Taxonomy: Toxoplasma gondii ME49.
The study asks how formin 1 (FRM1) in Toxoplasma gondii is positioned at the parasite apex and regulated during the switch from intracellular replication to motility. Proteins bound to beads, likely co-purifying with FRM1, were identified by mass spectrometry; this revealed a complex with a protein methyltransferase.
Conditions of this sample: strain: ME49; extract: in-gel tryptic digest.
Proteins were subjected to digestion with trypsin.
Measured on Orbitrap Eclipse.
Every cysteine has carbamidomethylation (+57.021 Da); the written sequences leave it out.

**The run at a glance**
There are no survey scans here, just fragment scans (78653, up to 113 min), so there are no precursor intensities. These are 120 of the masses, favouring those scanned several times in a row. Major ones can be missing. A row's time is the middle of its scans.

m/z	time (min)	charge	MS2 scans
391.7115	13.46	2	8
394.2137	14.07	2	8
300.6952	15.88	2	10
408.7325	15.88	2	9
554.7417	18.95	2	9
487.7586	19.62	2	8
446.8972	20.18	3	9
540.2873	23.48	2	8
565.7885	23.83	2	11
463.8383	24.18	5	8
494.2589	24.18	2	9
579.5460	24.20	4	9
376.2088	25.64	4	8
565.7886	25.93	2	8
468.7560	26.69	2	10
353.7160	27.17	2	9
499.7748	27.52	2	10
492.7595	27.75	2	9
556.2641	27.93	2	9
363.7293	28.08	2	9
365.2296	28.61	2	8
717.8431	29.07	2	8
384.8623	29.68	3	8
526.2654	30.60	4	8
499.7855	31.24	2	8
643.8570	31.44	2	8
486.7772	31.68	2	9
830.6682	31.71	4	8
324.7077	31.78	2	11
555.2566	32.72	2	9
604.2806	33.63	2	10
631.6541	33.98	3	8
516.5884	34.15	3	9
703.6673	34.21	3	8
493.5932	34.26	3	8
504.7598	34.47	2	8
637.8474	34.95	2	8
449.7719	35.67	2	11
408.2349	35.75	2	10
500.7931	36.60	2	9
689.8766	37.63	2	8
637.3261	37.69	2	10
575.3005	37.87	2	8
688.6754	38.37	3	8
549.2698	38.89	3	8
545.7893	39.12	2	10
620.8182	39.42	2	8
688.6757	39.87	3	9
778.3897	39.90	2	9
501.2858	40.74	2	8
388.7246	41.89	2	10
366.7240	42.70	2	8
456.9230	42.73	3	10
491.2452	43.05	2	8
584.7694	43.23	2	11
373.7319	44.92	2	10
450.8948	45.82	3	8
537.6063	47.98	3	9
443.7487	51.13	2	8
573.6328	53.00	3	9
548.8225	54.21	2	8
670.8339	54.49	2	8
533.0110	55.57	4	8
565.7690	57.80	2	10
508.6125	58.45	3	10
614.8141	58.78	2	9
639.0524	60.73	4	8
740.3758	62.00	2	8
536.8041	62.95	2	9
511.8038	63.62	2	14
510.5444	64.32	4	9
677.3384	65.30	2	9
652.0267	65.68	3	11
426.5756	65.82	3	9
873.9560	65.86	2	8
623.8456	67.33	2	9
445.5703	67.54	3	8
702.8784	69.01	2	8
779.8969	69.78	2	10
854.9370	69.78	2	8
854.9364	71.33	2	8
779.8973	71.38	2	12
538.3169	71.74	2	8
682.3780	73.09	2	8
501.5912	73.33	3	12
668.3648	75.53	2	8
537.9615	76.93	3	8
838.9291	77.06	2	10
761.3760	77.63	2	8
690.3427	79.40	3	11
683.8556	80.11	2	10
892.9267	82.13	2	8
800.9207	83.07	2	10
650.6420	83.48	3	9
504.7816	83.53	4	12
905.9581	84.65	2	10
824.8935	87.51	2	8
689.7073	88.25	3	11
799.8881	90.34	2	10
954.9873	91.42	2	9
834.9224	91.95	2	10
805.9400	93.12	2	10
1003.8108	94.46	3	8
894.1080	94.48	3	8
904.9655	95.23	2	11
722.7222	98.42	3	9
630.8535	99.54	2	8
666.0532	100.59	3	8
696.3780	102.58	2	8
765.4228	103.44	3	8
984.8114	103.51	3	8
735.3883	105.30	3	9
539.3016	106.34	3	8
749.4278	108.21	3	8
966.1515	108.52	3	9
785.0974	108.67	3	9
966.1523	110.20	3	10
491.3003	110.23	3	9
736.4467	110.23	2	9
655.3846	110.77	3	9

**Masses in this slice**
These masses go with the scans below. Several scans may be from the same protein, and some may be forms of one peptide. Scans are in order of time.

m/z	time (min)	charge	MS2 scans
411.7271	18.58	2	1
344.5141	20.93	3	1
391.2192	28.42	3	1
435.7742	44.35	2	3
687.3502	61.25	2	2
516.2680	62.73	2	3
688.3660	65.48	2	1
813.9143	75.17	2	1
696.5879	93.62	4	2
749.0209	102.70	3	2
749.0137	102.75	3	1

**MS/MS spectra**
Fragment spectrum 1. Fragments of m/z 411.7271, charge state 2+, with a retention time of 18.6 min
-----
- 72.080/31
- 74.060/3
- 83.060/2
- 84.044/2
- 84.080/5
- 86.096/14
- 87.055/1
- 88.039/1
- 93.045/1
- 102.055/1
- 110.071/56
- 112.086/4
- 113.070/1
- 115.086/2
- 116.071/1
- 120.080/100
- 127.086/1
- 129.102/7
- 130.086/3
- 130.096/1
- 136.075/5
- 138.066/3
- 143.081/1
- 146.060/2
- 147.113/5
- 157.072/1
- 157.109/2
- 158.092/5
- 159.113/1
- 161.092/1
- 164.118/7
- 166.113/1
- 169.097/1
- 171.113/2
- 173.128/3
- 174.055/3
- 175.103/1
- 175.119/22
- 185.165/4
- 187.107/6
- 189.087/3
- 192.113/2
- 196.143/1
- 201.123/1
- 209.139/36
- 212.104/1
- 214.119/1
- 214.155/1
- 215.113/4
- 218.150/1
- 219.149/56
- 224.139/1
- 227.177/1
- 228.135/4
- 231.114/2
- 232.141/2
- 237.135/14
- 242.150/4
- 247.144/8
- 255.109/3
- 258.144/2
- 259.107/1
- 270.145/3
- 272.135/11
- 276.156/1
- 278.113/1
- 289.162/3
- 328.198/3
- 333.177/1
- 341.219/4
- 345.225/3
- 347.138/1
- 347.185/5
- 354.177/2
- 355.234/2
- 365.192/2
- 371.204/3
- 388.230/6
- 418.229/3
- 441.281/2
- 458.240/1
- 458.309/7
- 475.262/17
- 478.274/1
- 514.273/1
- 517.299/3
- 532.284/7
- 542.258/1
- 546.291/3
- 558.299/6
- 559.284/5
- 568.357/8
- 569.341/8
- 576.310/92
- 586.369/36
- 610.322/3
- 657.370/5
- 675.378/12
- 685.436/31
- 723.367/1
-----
Candidates, best first:
1. FVTSVNR 0.99
From: Bacterial alpha-2-macroglobulin MG10 domain-containing protein (TGME49_288000, S8EWM8)
Interpreted peaks: Imm-V = 72.080, Imm-T = 74.060, Imm-N = 87.055, Imm-R-NH3 = 112.086, Imm-F = 120.080, y1-H2O = 157.109, y1-NH3 = 158.092, SV-CO internal = 159.113, TS-CO internal = 161.092, SV-H2O internal = 169.097, VT-CO internal = 173.128, y1 = 175.119, SV internal = 187.107, TS internal = 189.087, VT internal = 201.123, VN internal = 214.119, a2 = 219.149, b2 = 247.144, y2-NH3 = 272.135, y2 = 289.162, y3-NH3 = 371.204, y3 = 388.230, y4-NH3 = 458.240, y4 = 475.262, y5-H2O = 558.299, y5-NH3 = 559.284, y5 = 576.310, y6-H2O = 657.370, y6 = 675.378

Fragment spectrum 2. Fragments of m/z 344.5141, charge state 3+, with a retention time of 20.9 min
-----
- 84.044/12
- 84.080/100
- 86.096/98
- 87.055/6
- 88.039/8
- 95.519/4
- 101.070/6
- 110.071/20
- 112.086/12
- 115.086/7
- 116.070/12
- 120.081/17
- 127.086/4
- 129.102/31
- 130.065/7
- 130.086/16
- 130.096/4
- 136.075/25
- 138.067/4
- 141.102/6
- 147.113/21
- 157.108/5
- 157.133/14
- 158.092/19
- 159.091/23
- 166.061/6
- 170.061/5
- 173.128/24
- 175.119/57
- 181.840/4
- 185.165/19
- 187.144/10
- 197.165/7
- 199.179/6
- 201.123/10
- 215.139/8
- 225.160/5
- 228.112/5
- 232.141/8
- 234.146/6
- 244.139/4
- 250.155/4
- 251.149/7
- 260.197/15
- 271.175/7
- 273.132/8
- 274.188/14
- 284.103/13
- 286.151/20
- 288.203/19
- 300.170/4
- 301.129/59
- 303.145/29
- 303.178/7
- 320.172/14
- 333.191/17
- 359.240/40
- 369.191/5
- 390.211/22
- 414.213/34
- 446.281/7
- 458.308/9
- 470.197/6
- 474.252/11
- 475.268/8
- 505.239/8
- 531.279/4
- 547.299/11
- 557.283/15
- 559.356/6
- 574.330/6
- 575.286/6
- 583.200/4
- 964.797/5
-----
Candidates, best first:
1. YHLLDSQR 0.99
From: Bacterial alpha-2-macroglobulin MG10 domain-containing protein (TGME49_288000, S8EWM8)
Interpreted peaks: Imm-Q-NH3 = 84.044, Imm-L/I = 86.096, Imm-D = 88.039, Imm-Q = 101.070, Imm-H = 110.071, Imm-R-NH3 = 112.086, Imm-Y = 136.075, y1-H2O = 157.108, y1-NH3 = 158.092, y1 = 175.119, a2 = 273.132, y2-NH3 = 286.151, b2 = 301.129, y2 = 303.178, y3 = 390.211, b3 = 414.213, y4 = 505.239

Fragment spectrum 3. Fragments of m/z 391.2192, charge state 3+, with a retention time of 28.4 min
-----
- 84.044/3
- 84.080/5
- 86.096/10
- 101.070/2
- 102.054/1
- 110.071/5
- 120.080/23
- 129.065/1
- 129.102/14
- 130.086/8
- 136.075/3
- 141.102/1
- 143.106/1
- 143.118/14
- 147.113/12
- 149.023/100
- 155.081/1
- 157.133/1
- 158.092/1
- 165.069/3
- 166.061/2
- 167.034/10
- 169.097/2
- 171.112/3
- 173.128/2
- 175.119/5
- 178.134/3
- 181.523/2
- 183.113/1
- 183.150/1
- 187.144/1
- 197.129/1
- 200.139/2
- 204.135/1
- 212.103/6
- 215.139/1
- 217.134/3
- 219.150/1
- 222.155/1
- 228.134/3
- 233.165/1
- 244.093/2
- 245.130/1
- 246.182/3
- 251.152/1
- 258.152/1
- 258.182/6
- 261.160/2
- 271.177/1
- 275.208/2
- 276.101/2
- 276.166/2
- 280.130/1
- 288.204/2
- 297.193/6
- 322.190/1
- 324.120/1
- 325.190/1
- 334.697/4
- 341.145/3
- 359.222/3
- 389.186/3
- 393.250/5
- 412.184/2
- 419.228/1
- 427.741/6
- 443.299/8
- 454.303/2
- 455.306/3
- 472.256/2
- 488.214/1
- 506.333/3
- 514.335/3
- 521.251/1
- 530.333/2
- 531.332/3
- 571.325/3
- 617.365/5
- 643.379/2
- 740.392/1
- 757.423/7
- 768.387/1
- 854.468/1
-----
Candidates, best first:
1. GLFPNEAPAKK 0.99
From: Bacterial alpha-2-macroglobulin MG10 domain-containing protein (TGME49_288000, S8EWM8)
Interpreted peaks: Imm-E-H2O = 84.044, Imm-K-NH3 = 84.080, Imm-L/I = 86.096, Imm-E = 102.054, Imm-F = 120.080, y1-H2O = 129.102, y1-NH3 = 130.086, a2 = 143.118, y1 = 147.113, b2 = 171.112, y4++ = 222.155, y2-NH3 = 258.182, y2 = 275.208, PAK internal = 297.193, y6++ = 322.190, PNE internal = 341.145, PNEA internal = 412.184, y8-NH3++ = 419.228, y8++ = 427.741, y4 = 443.299, LFPN internal = 472.256, FPNE internal = 488.214, y5 = 514.335, y6 = 643.379, y7-NH3 = 740.392, y7 = 757.423, y8 = 854.468

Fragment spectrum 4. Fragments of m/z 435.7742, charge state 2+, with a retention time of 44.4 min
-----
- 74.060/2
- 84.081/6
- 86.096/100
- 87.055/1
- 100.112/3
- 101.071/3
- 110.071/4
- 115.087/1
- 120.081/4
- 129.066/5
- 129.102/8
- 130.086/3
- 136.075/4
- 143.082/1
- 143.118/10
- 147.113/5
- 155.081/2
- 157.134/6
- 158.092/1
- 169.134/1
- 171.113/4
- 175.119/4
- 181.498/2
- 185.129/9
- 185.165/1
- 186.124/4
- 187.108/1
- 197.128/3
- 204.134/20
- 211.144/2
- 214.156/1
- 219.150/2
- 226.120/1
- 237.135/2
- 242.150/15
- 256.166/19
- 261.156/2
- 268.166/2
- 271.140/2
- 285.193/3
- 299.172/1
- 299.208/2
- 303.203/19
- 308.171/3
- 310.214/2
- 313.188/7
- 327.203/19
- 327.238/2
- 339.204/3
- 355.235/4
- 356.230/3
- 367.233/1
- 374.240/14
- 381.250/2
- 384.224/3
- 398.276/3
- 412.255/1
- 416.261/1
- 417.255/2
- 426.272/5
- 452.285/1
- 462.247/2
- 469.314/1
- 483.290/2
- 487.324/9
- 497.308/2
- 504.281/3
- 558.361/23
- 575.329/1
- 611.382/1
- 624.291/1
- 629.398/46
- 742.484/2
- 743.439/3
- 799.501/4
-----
Candidates, best first:
1. AGIAALAVGK 0.99
From: Bacterial alpha-2-macroglobulin MG10 domain-containing protein (TGME49_288000, S8EWM8)
Interpreted peaks: Imm-K-NH3 = 84.081, Imm-L/I = 86.096, a2 = 101.071, AA-CO internal = 115.087, b2 = 129.066, y1-H2O = 129.102, y1-NH3 = 130.086, AA internal = 143.082, GI-CO internal = 143.118, y1 = 147.113, IA-CO internal = 157.134, GI internal = 171.113, IA internal = 185.129, y2-H2O = 186.124, y2-NH3 = 187.108, y2 = 204.134, a3 = 214.156, b3 = 242.150, IAA internal = 256.166, y3-H2O = 285.193, y3 = 303.203, b4 = 313.188, AALA internal = 327.203, ALAV internal = 355.235, y4-H2O = 356.230, y4 = 374.240, b5 = 384.224, a6 = 469.314, y5 = 487.324, b6 = 497.308, y6 = 558.361, y7 = 629.398, y8 = 742.484, y9 = 799.501

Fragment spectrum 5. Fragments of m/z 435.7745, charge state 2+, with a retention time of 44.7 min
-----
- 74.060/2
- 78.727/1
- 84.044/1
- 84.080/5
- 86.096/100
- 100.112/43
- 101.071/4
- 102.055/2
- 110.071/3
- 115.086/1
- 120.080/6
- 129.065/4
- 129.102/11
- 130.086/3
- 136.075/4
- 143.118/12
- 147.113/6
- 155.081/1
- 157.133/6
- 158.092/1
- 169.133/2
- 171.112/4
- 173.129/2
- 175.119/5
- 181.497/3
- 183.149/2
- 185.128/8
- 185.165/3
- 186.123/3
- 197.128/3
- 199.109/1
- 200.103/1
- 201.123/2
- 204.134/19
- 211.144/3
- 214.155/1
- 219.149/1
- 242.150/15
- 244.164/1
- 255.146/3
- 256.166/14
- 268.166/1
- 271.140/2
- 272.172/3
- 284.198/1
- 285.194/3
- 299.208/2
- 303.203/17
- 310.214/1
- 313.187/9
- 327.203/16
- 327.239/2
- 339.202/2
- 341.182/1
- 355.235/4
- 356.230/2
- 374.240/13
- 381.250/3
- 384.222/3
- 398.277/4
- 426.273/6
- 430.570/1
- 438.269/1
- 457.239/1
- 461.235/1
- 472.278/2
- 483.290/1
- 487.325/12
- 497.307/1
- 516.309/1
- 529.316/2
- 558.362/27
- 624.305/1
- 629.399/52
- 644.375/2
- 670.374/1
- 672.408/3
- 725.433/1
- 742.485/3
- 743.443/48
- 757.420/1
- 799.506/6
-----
Same precursor as scan 4 and at about the same time. Shared peaks include that scan's y2, y3, y4, y5, y6, y7, y8 and y9.
Candidates, best first:
1. AGIAALAVGK 0.99
From: Bacterial alpha-2-macroglobulin MG10 domain-containing protein (TGME49_288000, S8EWM8)
Interpreted peaks: Imm-K-NH3 = 84.080, Imm-L/I = 86.096, a2 = 101.071, b2 = 129.065, y1-H2O = 129.102, y1-NH3 = 130.086, GI-CO internal = 143.118, y1 = 147.113, IA-CO internal = 157.133, GI internal = 171.112, IA internal = 185.128, y2-H2O = 186.123, y2 = 204.134, a3 = 214.155, b3 = 242.150, y5++ = 244.164, IAA internal = 256.166, LAV internal = 284.198, y3-H2O = 285.194, y3 = 303.203, b4 = 313.187, AALA internal = 327.203, ALAV internal = 355.235, y4-H2O = 356.230, y4 = 374.240, b5 = 384.222, y5 = 487.325, b6 = 497.307, y6 = 558.362, y7 = 629.399, y8 = 742.485, y9 = 799.506

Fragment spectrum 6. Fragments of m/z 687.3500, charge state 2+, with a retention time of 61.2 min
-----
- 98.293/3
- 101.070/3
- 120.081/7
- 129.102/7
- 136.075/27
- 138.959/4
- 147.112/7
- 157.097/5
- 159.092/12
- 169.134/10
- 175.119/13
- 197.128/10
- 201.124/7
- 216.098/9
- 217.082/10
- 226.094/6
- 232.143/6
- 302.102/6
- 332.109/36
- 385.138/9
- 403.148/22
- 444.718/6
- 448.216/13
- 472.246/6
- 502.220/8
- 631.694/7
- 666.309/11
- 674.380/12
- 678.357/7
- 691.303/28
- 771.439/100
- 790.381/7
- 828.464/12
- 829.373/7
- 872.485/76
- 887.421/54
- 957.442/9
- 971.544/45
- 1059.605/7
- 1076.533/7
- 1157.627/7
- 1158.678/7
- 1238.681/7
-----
Candidates, best first:
1. TDDAVTPSLLEGR 0.99
From: Bacterial alpha-2-macroglobulin MG10 domain-containing protein (TGME49_288000, S8EWM8)
Interpreted peaks: y1 = 175.119, VT internal = 201.124, b2 = 217.082, y2 = 232.143, DDA internal = 302.102, b3 = 332.109, b4-H2O = 385.138, b4 = 403.148, b5 = 502.220, y6 = 674.380, y7 = 771.439, y8 = 872.485, y9 = 971.544, y11 = 1157.627

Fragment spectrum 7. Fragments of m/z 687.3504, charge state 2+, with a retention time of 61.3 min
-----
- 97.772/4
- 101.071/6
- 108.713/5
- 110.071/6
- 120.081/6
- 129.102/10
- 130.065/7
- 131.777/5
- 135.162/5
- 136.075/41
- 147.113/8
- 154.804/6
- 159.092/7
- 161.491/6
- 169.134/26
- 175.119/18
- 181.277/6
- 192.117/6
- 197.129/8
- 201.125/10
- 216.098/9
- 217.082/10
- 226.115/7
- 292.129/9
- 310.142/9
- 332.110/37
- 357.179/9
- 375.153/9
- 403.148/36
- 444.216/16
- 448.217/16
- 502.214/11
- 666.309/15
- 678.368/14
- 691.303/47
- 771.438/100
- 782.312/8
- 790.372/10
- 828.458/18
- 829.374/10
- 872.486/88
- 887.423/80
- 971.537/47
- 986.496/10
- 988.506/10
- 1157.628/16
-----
Same precursor as scan 6 and at about the same time. Recurring here: scan 6's b3, b4, b5, y1, y7, y8, y9 and y11.
Candidates, best first:
1. TDDAVTPSLLEGR 0.99
From: Bacterial alpha-2-macroglobulin MG10 domain-containing protein (TGME49_288000, S8EWM8)
Interpreted peaks: y1 = 175.119, VT internal = 201.125, b2 = 217.082, b3 = 332.110, a4 = 375.153, b4 = 403.148, b5 = 502.214, y7 = 771.438, y8 = 872.486, y9 = 971.537, y11 = 1157.628

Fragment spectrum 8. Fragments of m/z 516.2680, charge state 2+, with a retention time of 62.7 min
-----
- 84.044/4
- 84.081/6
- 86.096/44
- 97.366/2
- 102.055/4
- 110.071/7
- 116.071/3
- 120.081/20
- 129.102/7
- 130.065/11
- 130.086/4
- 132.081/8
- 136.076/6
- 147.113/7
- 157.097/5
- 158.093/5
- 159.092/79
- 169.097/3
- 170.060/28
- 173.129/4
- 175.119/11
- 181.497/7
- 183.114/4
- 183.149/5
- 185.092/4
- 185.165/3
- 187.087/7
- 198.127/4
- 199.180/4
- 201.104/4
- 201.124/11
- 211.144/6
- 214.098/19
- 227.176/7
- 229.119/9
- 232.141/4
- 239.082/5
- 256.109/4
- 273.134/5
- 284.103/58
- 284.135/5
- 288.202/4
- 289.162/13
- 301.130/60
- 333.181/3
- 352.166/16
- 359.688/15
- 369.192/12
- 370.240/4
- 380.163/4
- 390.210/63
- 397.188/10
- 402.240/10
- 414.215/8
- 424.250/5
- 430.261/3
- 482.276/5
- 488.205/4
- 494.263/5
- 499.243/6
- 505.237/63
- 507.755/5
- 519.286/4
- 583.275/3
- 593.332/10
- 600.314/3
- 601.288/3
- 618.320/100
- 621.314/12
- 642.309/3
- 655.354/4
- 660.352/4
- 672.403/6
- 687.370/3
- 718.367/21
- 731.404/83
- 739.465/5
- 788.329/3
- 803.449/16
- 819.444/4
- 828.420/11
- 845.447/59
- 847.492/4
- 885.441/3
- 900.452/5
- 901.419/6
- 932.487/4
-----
Same neutral mass as scan 2, at another charge, but 42 min later. Recurring here: that scan's b2, b3, y1, y3 and y4.
Candidates, best first:
1. YHLLDSQR 0.99
From: Bacterial alpha-2-macroglobulin MG10 domain-containing protein (TGME49_288000, S8EWM8)
Interpreted peaks: Imm-Q-NH3 = 84.044, Imm-L/I = 86.096, Imm-H = 110.071, Imm-Y = 136.076, y1-NH3 = 158.093, y1 = 175.119, LL-CO internal = 199.180, LD-CO internal = 201.124, LL internal = 227.176, LD internal = 229.119, a2 = 273.134, b2 = 301.130, y3 = 390.210, b3 = 414.215, y4 = 505.237, parent-NH3++ = 507.755, y5-H2O = 600.314, y5-NH3 = 601.288, y5 = 618.320, y6 = 731.404

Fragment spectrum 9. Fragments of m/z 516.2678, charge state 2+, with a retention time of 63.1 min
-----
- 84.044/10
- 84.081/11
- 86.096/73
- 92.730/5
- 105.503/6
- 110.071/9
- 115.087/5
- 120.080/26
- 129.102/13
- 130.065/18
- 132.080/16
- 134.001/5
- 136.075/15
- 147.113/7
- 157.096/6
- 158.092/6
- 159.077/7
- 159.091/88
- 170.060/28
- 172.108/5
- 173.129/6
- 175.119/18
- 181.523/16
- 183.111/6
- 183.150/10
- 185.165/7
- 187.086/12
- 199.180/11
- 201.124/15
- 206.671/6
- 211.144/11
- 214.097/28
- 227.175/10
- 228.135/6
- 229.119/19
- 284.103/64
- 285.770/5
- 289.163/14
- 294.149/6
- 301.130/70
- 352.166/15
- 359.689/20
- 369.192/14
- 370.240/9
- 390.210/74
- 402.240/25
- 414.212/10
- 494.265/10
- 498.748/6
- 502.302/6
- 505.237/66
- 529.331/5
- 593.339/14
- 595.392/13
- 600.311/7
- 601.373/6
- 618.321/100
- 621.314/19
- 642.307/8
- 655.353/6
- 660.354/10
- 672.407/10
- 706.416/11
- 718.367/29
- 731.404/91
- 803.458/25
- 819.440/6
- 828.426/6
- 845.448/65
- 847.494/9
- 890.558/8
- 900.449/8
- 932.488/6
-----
The same precursor as scan 8 and at about the same time. Shared peaks include scan 8's b2, b3, y1, y3, y4, y5 and y6.
Candidates, best first:
1. YHLLDSQR 0.99
From: Bacterial alpha-2-macroglobulin MG10 domain-containing protein (TGME49_288000, S8EWM8)
Interpreted peaks: Imm-Q-NH3 = 84.044, Imm-L/I = 86.096, Imm-H = 110.071, Imm-Y = 136.075, y1-NH3 = 158.092, y1 = 175.119, b2 = 301.130, y3 = 390.210, b3 = 414.212, y4 = 505.237, y5-H2O = 600.311, y5 = 618.321, y6 = 731.404

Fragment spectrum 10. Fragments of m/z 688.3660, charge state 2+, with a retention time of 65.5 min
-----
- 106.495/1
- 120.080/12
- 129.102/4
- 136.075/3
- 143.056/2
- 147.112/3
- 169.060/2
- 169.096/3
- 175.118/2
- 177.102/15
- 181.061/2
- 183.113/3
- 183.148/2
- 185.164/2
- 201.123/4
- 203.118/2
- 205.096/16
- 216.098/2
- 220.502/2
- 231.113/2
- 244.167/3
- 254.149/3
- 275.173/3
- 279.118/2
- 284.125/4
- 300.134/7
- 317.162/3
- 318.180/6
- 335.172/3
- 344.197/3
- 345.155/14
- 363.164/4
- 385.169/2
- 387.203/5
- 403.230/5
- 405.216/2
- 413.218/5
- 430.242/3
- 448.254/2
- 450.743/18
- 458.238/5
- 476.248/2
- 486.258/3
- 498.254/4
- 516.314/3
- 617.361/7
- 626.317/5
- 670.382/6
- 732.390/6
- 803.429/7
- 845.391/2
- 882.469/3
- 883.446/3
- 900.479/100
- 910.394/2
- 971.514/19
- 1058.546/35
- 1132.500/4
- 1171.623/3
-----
Candidates, best first:
1. GFLSAPADTLQGAK 0.99
From: Bacterial alpha-2-macroglobulin MG10 domain-containing protein (TGME49_288000, S8EWM8)
Interpreted peaks: Imm-F = 120.080, y1-H2O = 129.102, y1 = 147.112, AP internal = 169.096, a2 = 177.102, y2-NH3 = 201.123, b2 = 205.096, y3 = 275.173, PAD internal = 284.125, b3 = 318.180, PADT internal = 385.169, b4-H2O = 387.203, y4 = 403.230, b4 = 405.216, a5 = 448.254, y9++ = 450.743, b5-H2O = 458.238, b5 = 476.248, y10++ = 486.258, PADTL internal = 498.254, y5 = 516.314, y6 = 617.361, PADTLQ internal = 626.317, y7 = 732.390, y8 = 803.429, y9-H2O = 882.469, y9-NH3 = 883.446, y9 = 900.479, y10 = 971.514, y11 = 1058.546, y12 = 1171.623

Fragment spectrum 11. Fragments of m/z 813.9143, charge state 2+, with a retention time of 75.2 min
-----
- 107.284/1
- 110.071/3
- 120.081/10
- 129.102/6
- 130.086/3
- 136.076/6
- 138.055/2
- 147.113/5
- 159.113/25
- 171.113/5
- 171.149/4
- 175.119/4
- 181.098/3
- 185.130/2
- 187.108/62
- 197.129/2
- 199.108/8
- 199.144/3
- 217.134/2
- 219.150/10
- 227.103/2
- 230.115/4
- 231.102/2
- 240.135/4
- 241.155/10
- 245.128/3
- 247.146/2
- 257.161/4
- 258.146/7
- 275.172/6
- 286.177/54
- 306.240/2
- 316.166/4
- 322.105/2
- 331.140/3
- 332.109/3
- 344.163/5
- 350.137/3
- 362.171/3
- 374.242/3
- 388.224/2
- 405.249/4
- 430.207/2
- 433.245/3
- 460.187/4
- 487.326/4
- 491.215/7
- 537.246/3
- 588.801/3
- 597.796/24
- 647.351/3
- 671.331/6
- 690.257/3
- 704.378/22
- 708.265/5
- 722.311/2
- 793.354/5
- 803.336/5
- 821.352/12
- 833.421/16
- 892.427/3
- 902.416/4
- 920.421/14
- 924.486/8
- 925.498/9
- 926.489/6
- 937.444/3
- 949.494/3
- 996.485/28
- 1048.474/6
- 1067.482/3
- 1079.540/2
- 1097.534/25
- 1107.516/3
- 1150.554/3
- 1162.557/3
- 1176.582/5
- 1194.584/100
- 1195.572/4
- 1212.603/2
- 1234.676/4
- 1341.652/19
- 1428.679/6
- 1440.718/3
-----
Candidates, best first:
1. SVVFPTYEGCLVQK 0.99
From: Bacterial alpha-2-macroglobulin MG10 domain-containing protein (TGME49_288000, S8EWM8)
Interpreted peaks: Imm-F = 120.081, y1-H2O = 129.102, y1-NH3 = 130.086, Imm-Y = 136.076, y1 = 147.113, a2 = 159.113, PT-CO internal = 171.113, VV-CO internal = 171.149, PT-H2O internal = 181.098, b2 = 187.108, PT internal = 199.108, VV internal = 199.144, FP-CO internal = 217.134, VF-CO internal = 219.150, FP internal = 245.128, VF internal = 247.146, y2-H2O = 257.161, y2-NH3 = 258.146, y2 = 275.172, b3 = 286.177, PTY-H2O internal = 344.163, YEG internal = 350.137, PTY internal = 362.171, y3 = 374.242, a4 = 405.249, b4 = 433.245, EGCL internal = 460.187, y4 = 487.326, PTYE internal = 491.215, y10++ = 597.796, y5 = 647.351, y11++ = 671.331, y6 = 704.378, PTYEGC internal = 708.265, y7 = 833.421, y8 = 996.485, y9 = 1097.534, y10-H2O = 1176.582, y10 = 1194.584, y11 = 1341.652, y12 = 1440.718

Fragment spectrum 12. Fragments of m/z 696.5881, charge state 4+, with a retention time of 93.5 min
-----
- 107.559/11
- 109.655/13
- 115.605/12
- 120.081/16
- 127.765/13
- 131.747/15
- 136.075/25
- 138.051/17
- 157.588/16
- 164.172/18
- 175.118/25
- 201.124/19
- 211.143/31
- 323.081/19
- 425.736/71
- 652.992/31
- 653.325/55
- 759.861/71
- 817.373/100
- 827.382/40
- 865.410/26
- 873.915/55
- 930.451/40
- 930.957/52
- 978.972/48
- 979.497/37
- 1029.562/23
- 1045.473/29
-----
Candidates, best first:
1. EPSEIDGVPLIDGFFDSDHRGPVER 0.90
From: Bacterial alpha-2-macroglobulin MG10 domain-containing protein (TGME49_288000, S8EWM8)
Interpreted peaks: Imm-F = 120.081, y1 = 175.118, PL internal = 211.143, y7++ = 425.736, y17+++ = 652.992, y17+++ iso1 = 653.325, y13++ = 759.861, y14++ = 817.373, b8 = 827.382, y15-NH3++ = 865.410, y15++ = 873.915, y16++ = 930.451, y16++ iso1 = 930.957, y17++ = 978.972

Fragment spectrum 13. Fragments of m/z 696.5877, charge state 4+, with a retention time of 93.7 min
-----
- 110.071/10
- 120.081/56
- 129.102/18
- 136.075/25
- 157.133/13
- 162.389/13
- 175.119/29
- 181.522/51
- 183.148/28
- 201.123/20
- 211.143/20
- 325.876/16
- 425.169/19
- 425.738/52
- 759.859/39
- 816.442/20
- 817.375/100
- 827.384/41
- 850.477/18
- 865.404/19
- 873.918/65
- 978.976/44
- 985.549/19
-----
The same precursor as scan 12 and at about the same time. The peaks in common include that scan's b8, y1, y7++, y13++, y14++, y15++ and y17++.
Candidates, best first:
1. EPSEIDGVPLIDGFFDSDHRGPVER 0.90
From: Bacterial alpha-2-macroglobulin MG10 domain-containing protein (TGME49_288000, S8EWM8)
Interpreted peaks: Imm-H = 110.071, Imm-F = 120.081, y1 = 175.119, PL-CO internal = 183.148, PL internal = 211.143, b4-H2O = 425.169, y7++ = 425.738, y13++ = 759.859, y14++ = 817.375, b8 = 827.384, y7 = 850.477, y15-NH3++ = 865.404, y15++ = 873.918, y17++ = 978.976

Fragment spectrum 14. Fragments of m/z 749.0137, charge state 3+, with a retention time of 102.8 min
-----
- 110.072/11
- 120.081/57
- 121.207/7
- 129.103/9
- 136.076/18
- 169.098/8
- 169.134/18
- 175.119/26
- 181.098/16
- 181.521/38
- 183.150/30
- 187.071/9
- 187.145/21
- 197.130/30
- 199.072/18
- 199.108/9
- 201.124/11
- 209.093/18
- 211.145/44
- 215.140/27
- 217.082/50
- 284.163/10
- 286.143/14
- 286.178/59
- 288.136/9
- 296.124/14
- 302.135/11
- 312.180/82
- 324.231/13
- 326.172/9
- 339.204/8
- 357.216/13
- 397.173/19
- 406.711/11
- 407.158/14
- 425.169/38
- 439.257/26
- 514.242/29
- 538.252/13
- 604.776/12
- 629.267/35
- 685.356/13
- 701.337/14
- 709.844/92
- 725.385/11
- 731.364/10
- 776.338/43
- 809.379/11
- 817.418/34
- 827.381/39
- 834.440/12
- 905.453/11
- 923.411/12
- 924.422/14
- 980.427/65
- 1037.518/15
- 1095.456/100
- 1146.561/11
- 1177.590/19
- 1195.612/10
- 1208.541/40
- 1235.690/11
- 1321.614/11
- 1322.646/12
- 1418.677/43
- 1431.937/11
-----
Against scan 13, this peptide measures about 538.30 Da lighter. Recurring here: scan 13's b8 and y1. Shifted by that mass, divided by the ion's charge: that scan's y7 to 312.180 (y2 here), y15++ to 604.776 (y10++ here).
Candidates, best first:
1. EPSEIDGVPLIDGFFDSDHR 0.90
From: Bacterial alpha-2-macroglobulin MG10 domain-containing protein (TGME49_288000, S8EWM8)
Interpreted peaks: Imm-H = 110.072, Imm-F = 120.081, VP-CO internal = 169.134, y1 = 175.119, PL-CO internal = 183.150, VP internal = 197.130, SE-H2O internal = 199.072, a2 = 199.108, b2-H2O = 209.093, PL internal = 211.145, SE internal = 217.082, a3 = 286.143, b3-H2O = 296.124, y2 = 312.180, PLI internal = 324.231, b4-H2O = 425.169, PLID internal = 439.257, y4 = 514.242, b5-H2O = 538.252, y10++ = 604.776, y5 = 629.267, y12-NH3++ = 701.337, y12++ = 709.844, y6 = 776.338, b8-H2O = 809.379, b8 = 827.381, y7 = 923.411, y8 = 980.427, b10 = 1037.518, y9 = 1095.456, y10 = 1208.541, y11 = 1321.614, b13 = 1322.646, y12 = 1418.677

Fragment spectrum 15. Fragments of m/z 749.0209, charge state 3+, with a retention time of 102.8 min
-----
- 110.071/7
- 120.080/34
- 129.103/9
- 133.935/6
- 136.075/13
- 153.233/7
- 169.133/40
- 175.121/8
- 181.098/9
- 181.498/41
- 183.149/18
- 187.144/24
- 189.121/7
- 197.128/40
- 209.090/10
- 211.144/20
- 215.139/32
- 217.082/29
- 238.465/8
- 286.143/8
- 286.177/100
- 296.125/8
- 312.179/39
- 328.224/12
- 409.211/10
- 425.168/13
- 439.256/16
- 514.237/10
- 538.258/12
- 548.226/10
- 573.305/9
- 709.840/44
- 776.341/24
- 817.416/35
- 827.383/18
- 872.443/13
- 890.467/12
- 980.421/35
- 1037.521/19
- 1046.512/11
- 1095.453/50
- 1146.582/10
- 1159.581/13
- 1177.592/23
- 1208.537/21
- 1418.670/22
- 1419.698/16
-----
The same precursor as scan 14 and at about the same time. Recurring here: scan 14's y2, y4, y6, y8, y9, y10, y12 and y12++.
Candidates, best first:
1. EPSEIDGVPLIDGFFDSDHR 0.90
From: Bacterial alpha-2-macroglobulin MG10 domain-containing protein (TGME49_288000, S8EWM8)
Interpreted peaks: Imm-H = 110.071, Imm-F = 120.080, VP-CO internal = 169.133, y1 = 175.121, PL-CO internal = 183.149, VP internal = 197.128, b2-H2O = 209.090, PL internal = 211.144, SE internal = 217.082, a3 = 286.143, b3-H2O = 296.125, y2 = 312.179, b4-H2O = 425.168, PLID internal = 439.256, y4 = 514.237, b5-H2O = 538.258, y9++ = 548.226, y12++ = 709.840, y6 = 776.341, b8 = 827.383, y8 = 980.421, b10 = 1037.521, y9 = 1095.453, y10 = 1208.537, y12 = 1418.670

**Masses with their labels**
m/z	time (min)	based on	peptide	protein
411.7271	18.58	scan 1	FVTSVNR	Bacterial alpha-2-macroglobulin MG10 domain-containing protein (S8EWM8)
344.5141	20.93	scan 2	YHLLDSQR	Bacterial alpha-2-macroglobulin MG10 domain-containing protein (S8EWM8)
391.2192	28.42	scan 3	GLFPNEAPAKK	Bacterial alpha-2-macroglobulin MG10 domain-containing protein (S8EWM8)
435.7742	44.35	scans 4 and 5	AGIAALAVGK	Bacterial alpha-2-macroglobulin MG10 domain-containing protein (S8EWM8)
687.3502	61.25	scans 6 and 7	TDDAVTPSLLEGR	Bacterial alpha-2-macroglobulin MG10 domain-containing protein (S8EWM8)
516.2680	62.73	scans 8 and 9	YHLLDSQR	Bacterial alpha-2-macroglobulin MG10 domain-containing protein (S8EWM8)
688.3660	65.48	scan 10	GFLSAPADTLQGAK	Bacterial alpha-2-macroglobulin MG10 domain-containing protein (S8EWM8)
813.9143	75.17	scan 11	SVVFPTYEGCLVQK	Bacterial alpha-2-macroglobulin MG10 domain-containing protein (S8EWM8)
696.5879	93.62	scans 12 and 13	EPSEIDGVPLIDGFFDSDHRGPVER	Bacterial alpha-2-macroglobulin MG10 domain-containing protein (S8EWM8)
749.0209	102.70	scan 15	EPSEIDGVPLIDGFFDSDHR	Bacterial alpha-2-macroglobulin MG10 domain-containing protein (S8EWM8)
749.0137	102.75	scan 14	EPSEIDGVPLIDGFFDSDHR	Bacterial alpha-2-macroglobulin MG10 domain-containing protein (S8EWM8)

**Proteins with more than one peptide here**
- Scans 1, 2, 3, 4, 5, 6, 7, 8, 9, 10, 11, 12, 13, 14 and 15: 9 peptides of Bacterial alpha-2-macroglobulin MG10 domain-containing protein (TGME49_288000, S8EWM8). These scans cover residues 2406-2419, 2449-2455, 2663-2687, 2708-2728, 2744-2757, 2759-2766 and 2832-2844 of its 2983 residues.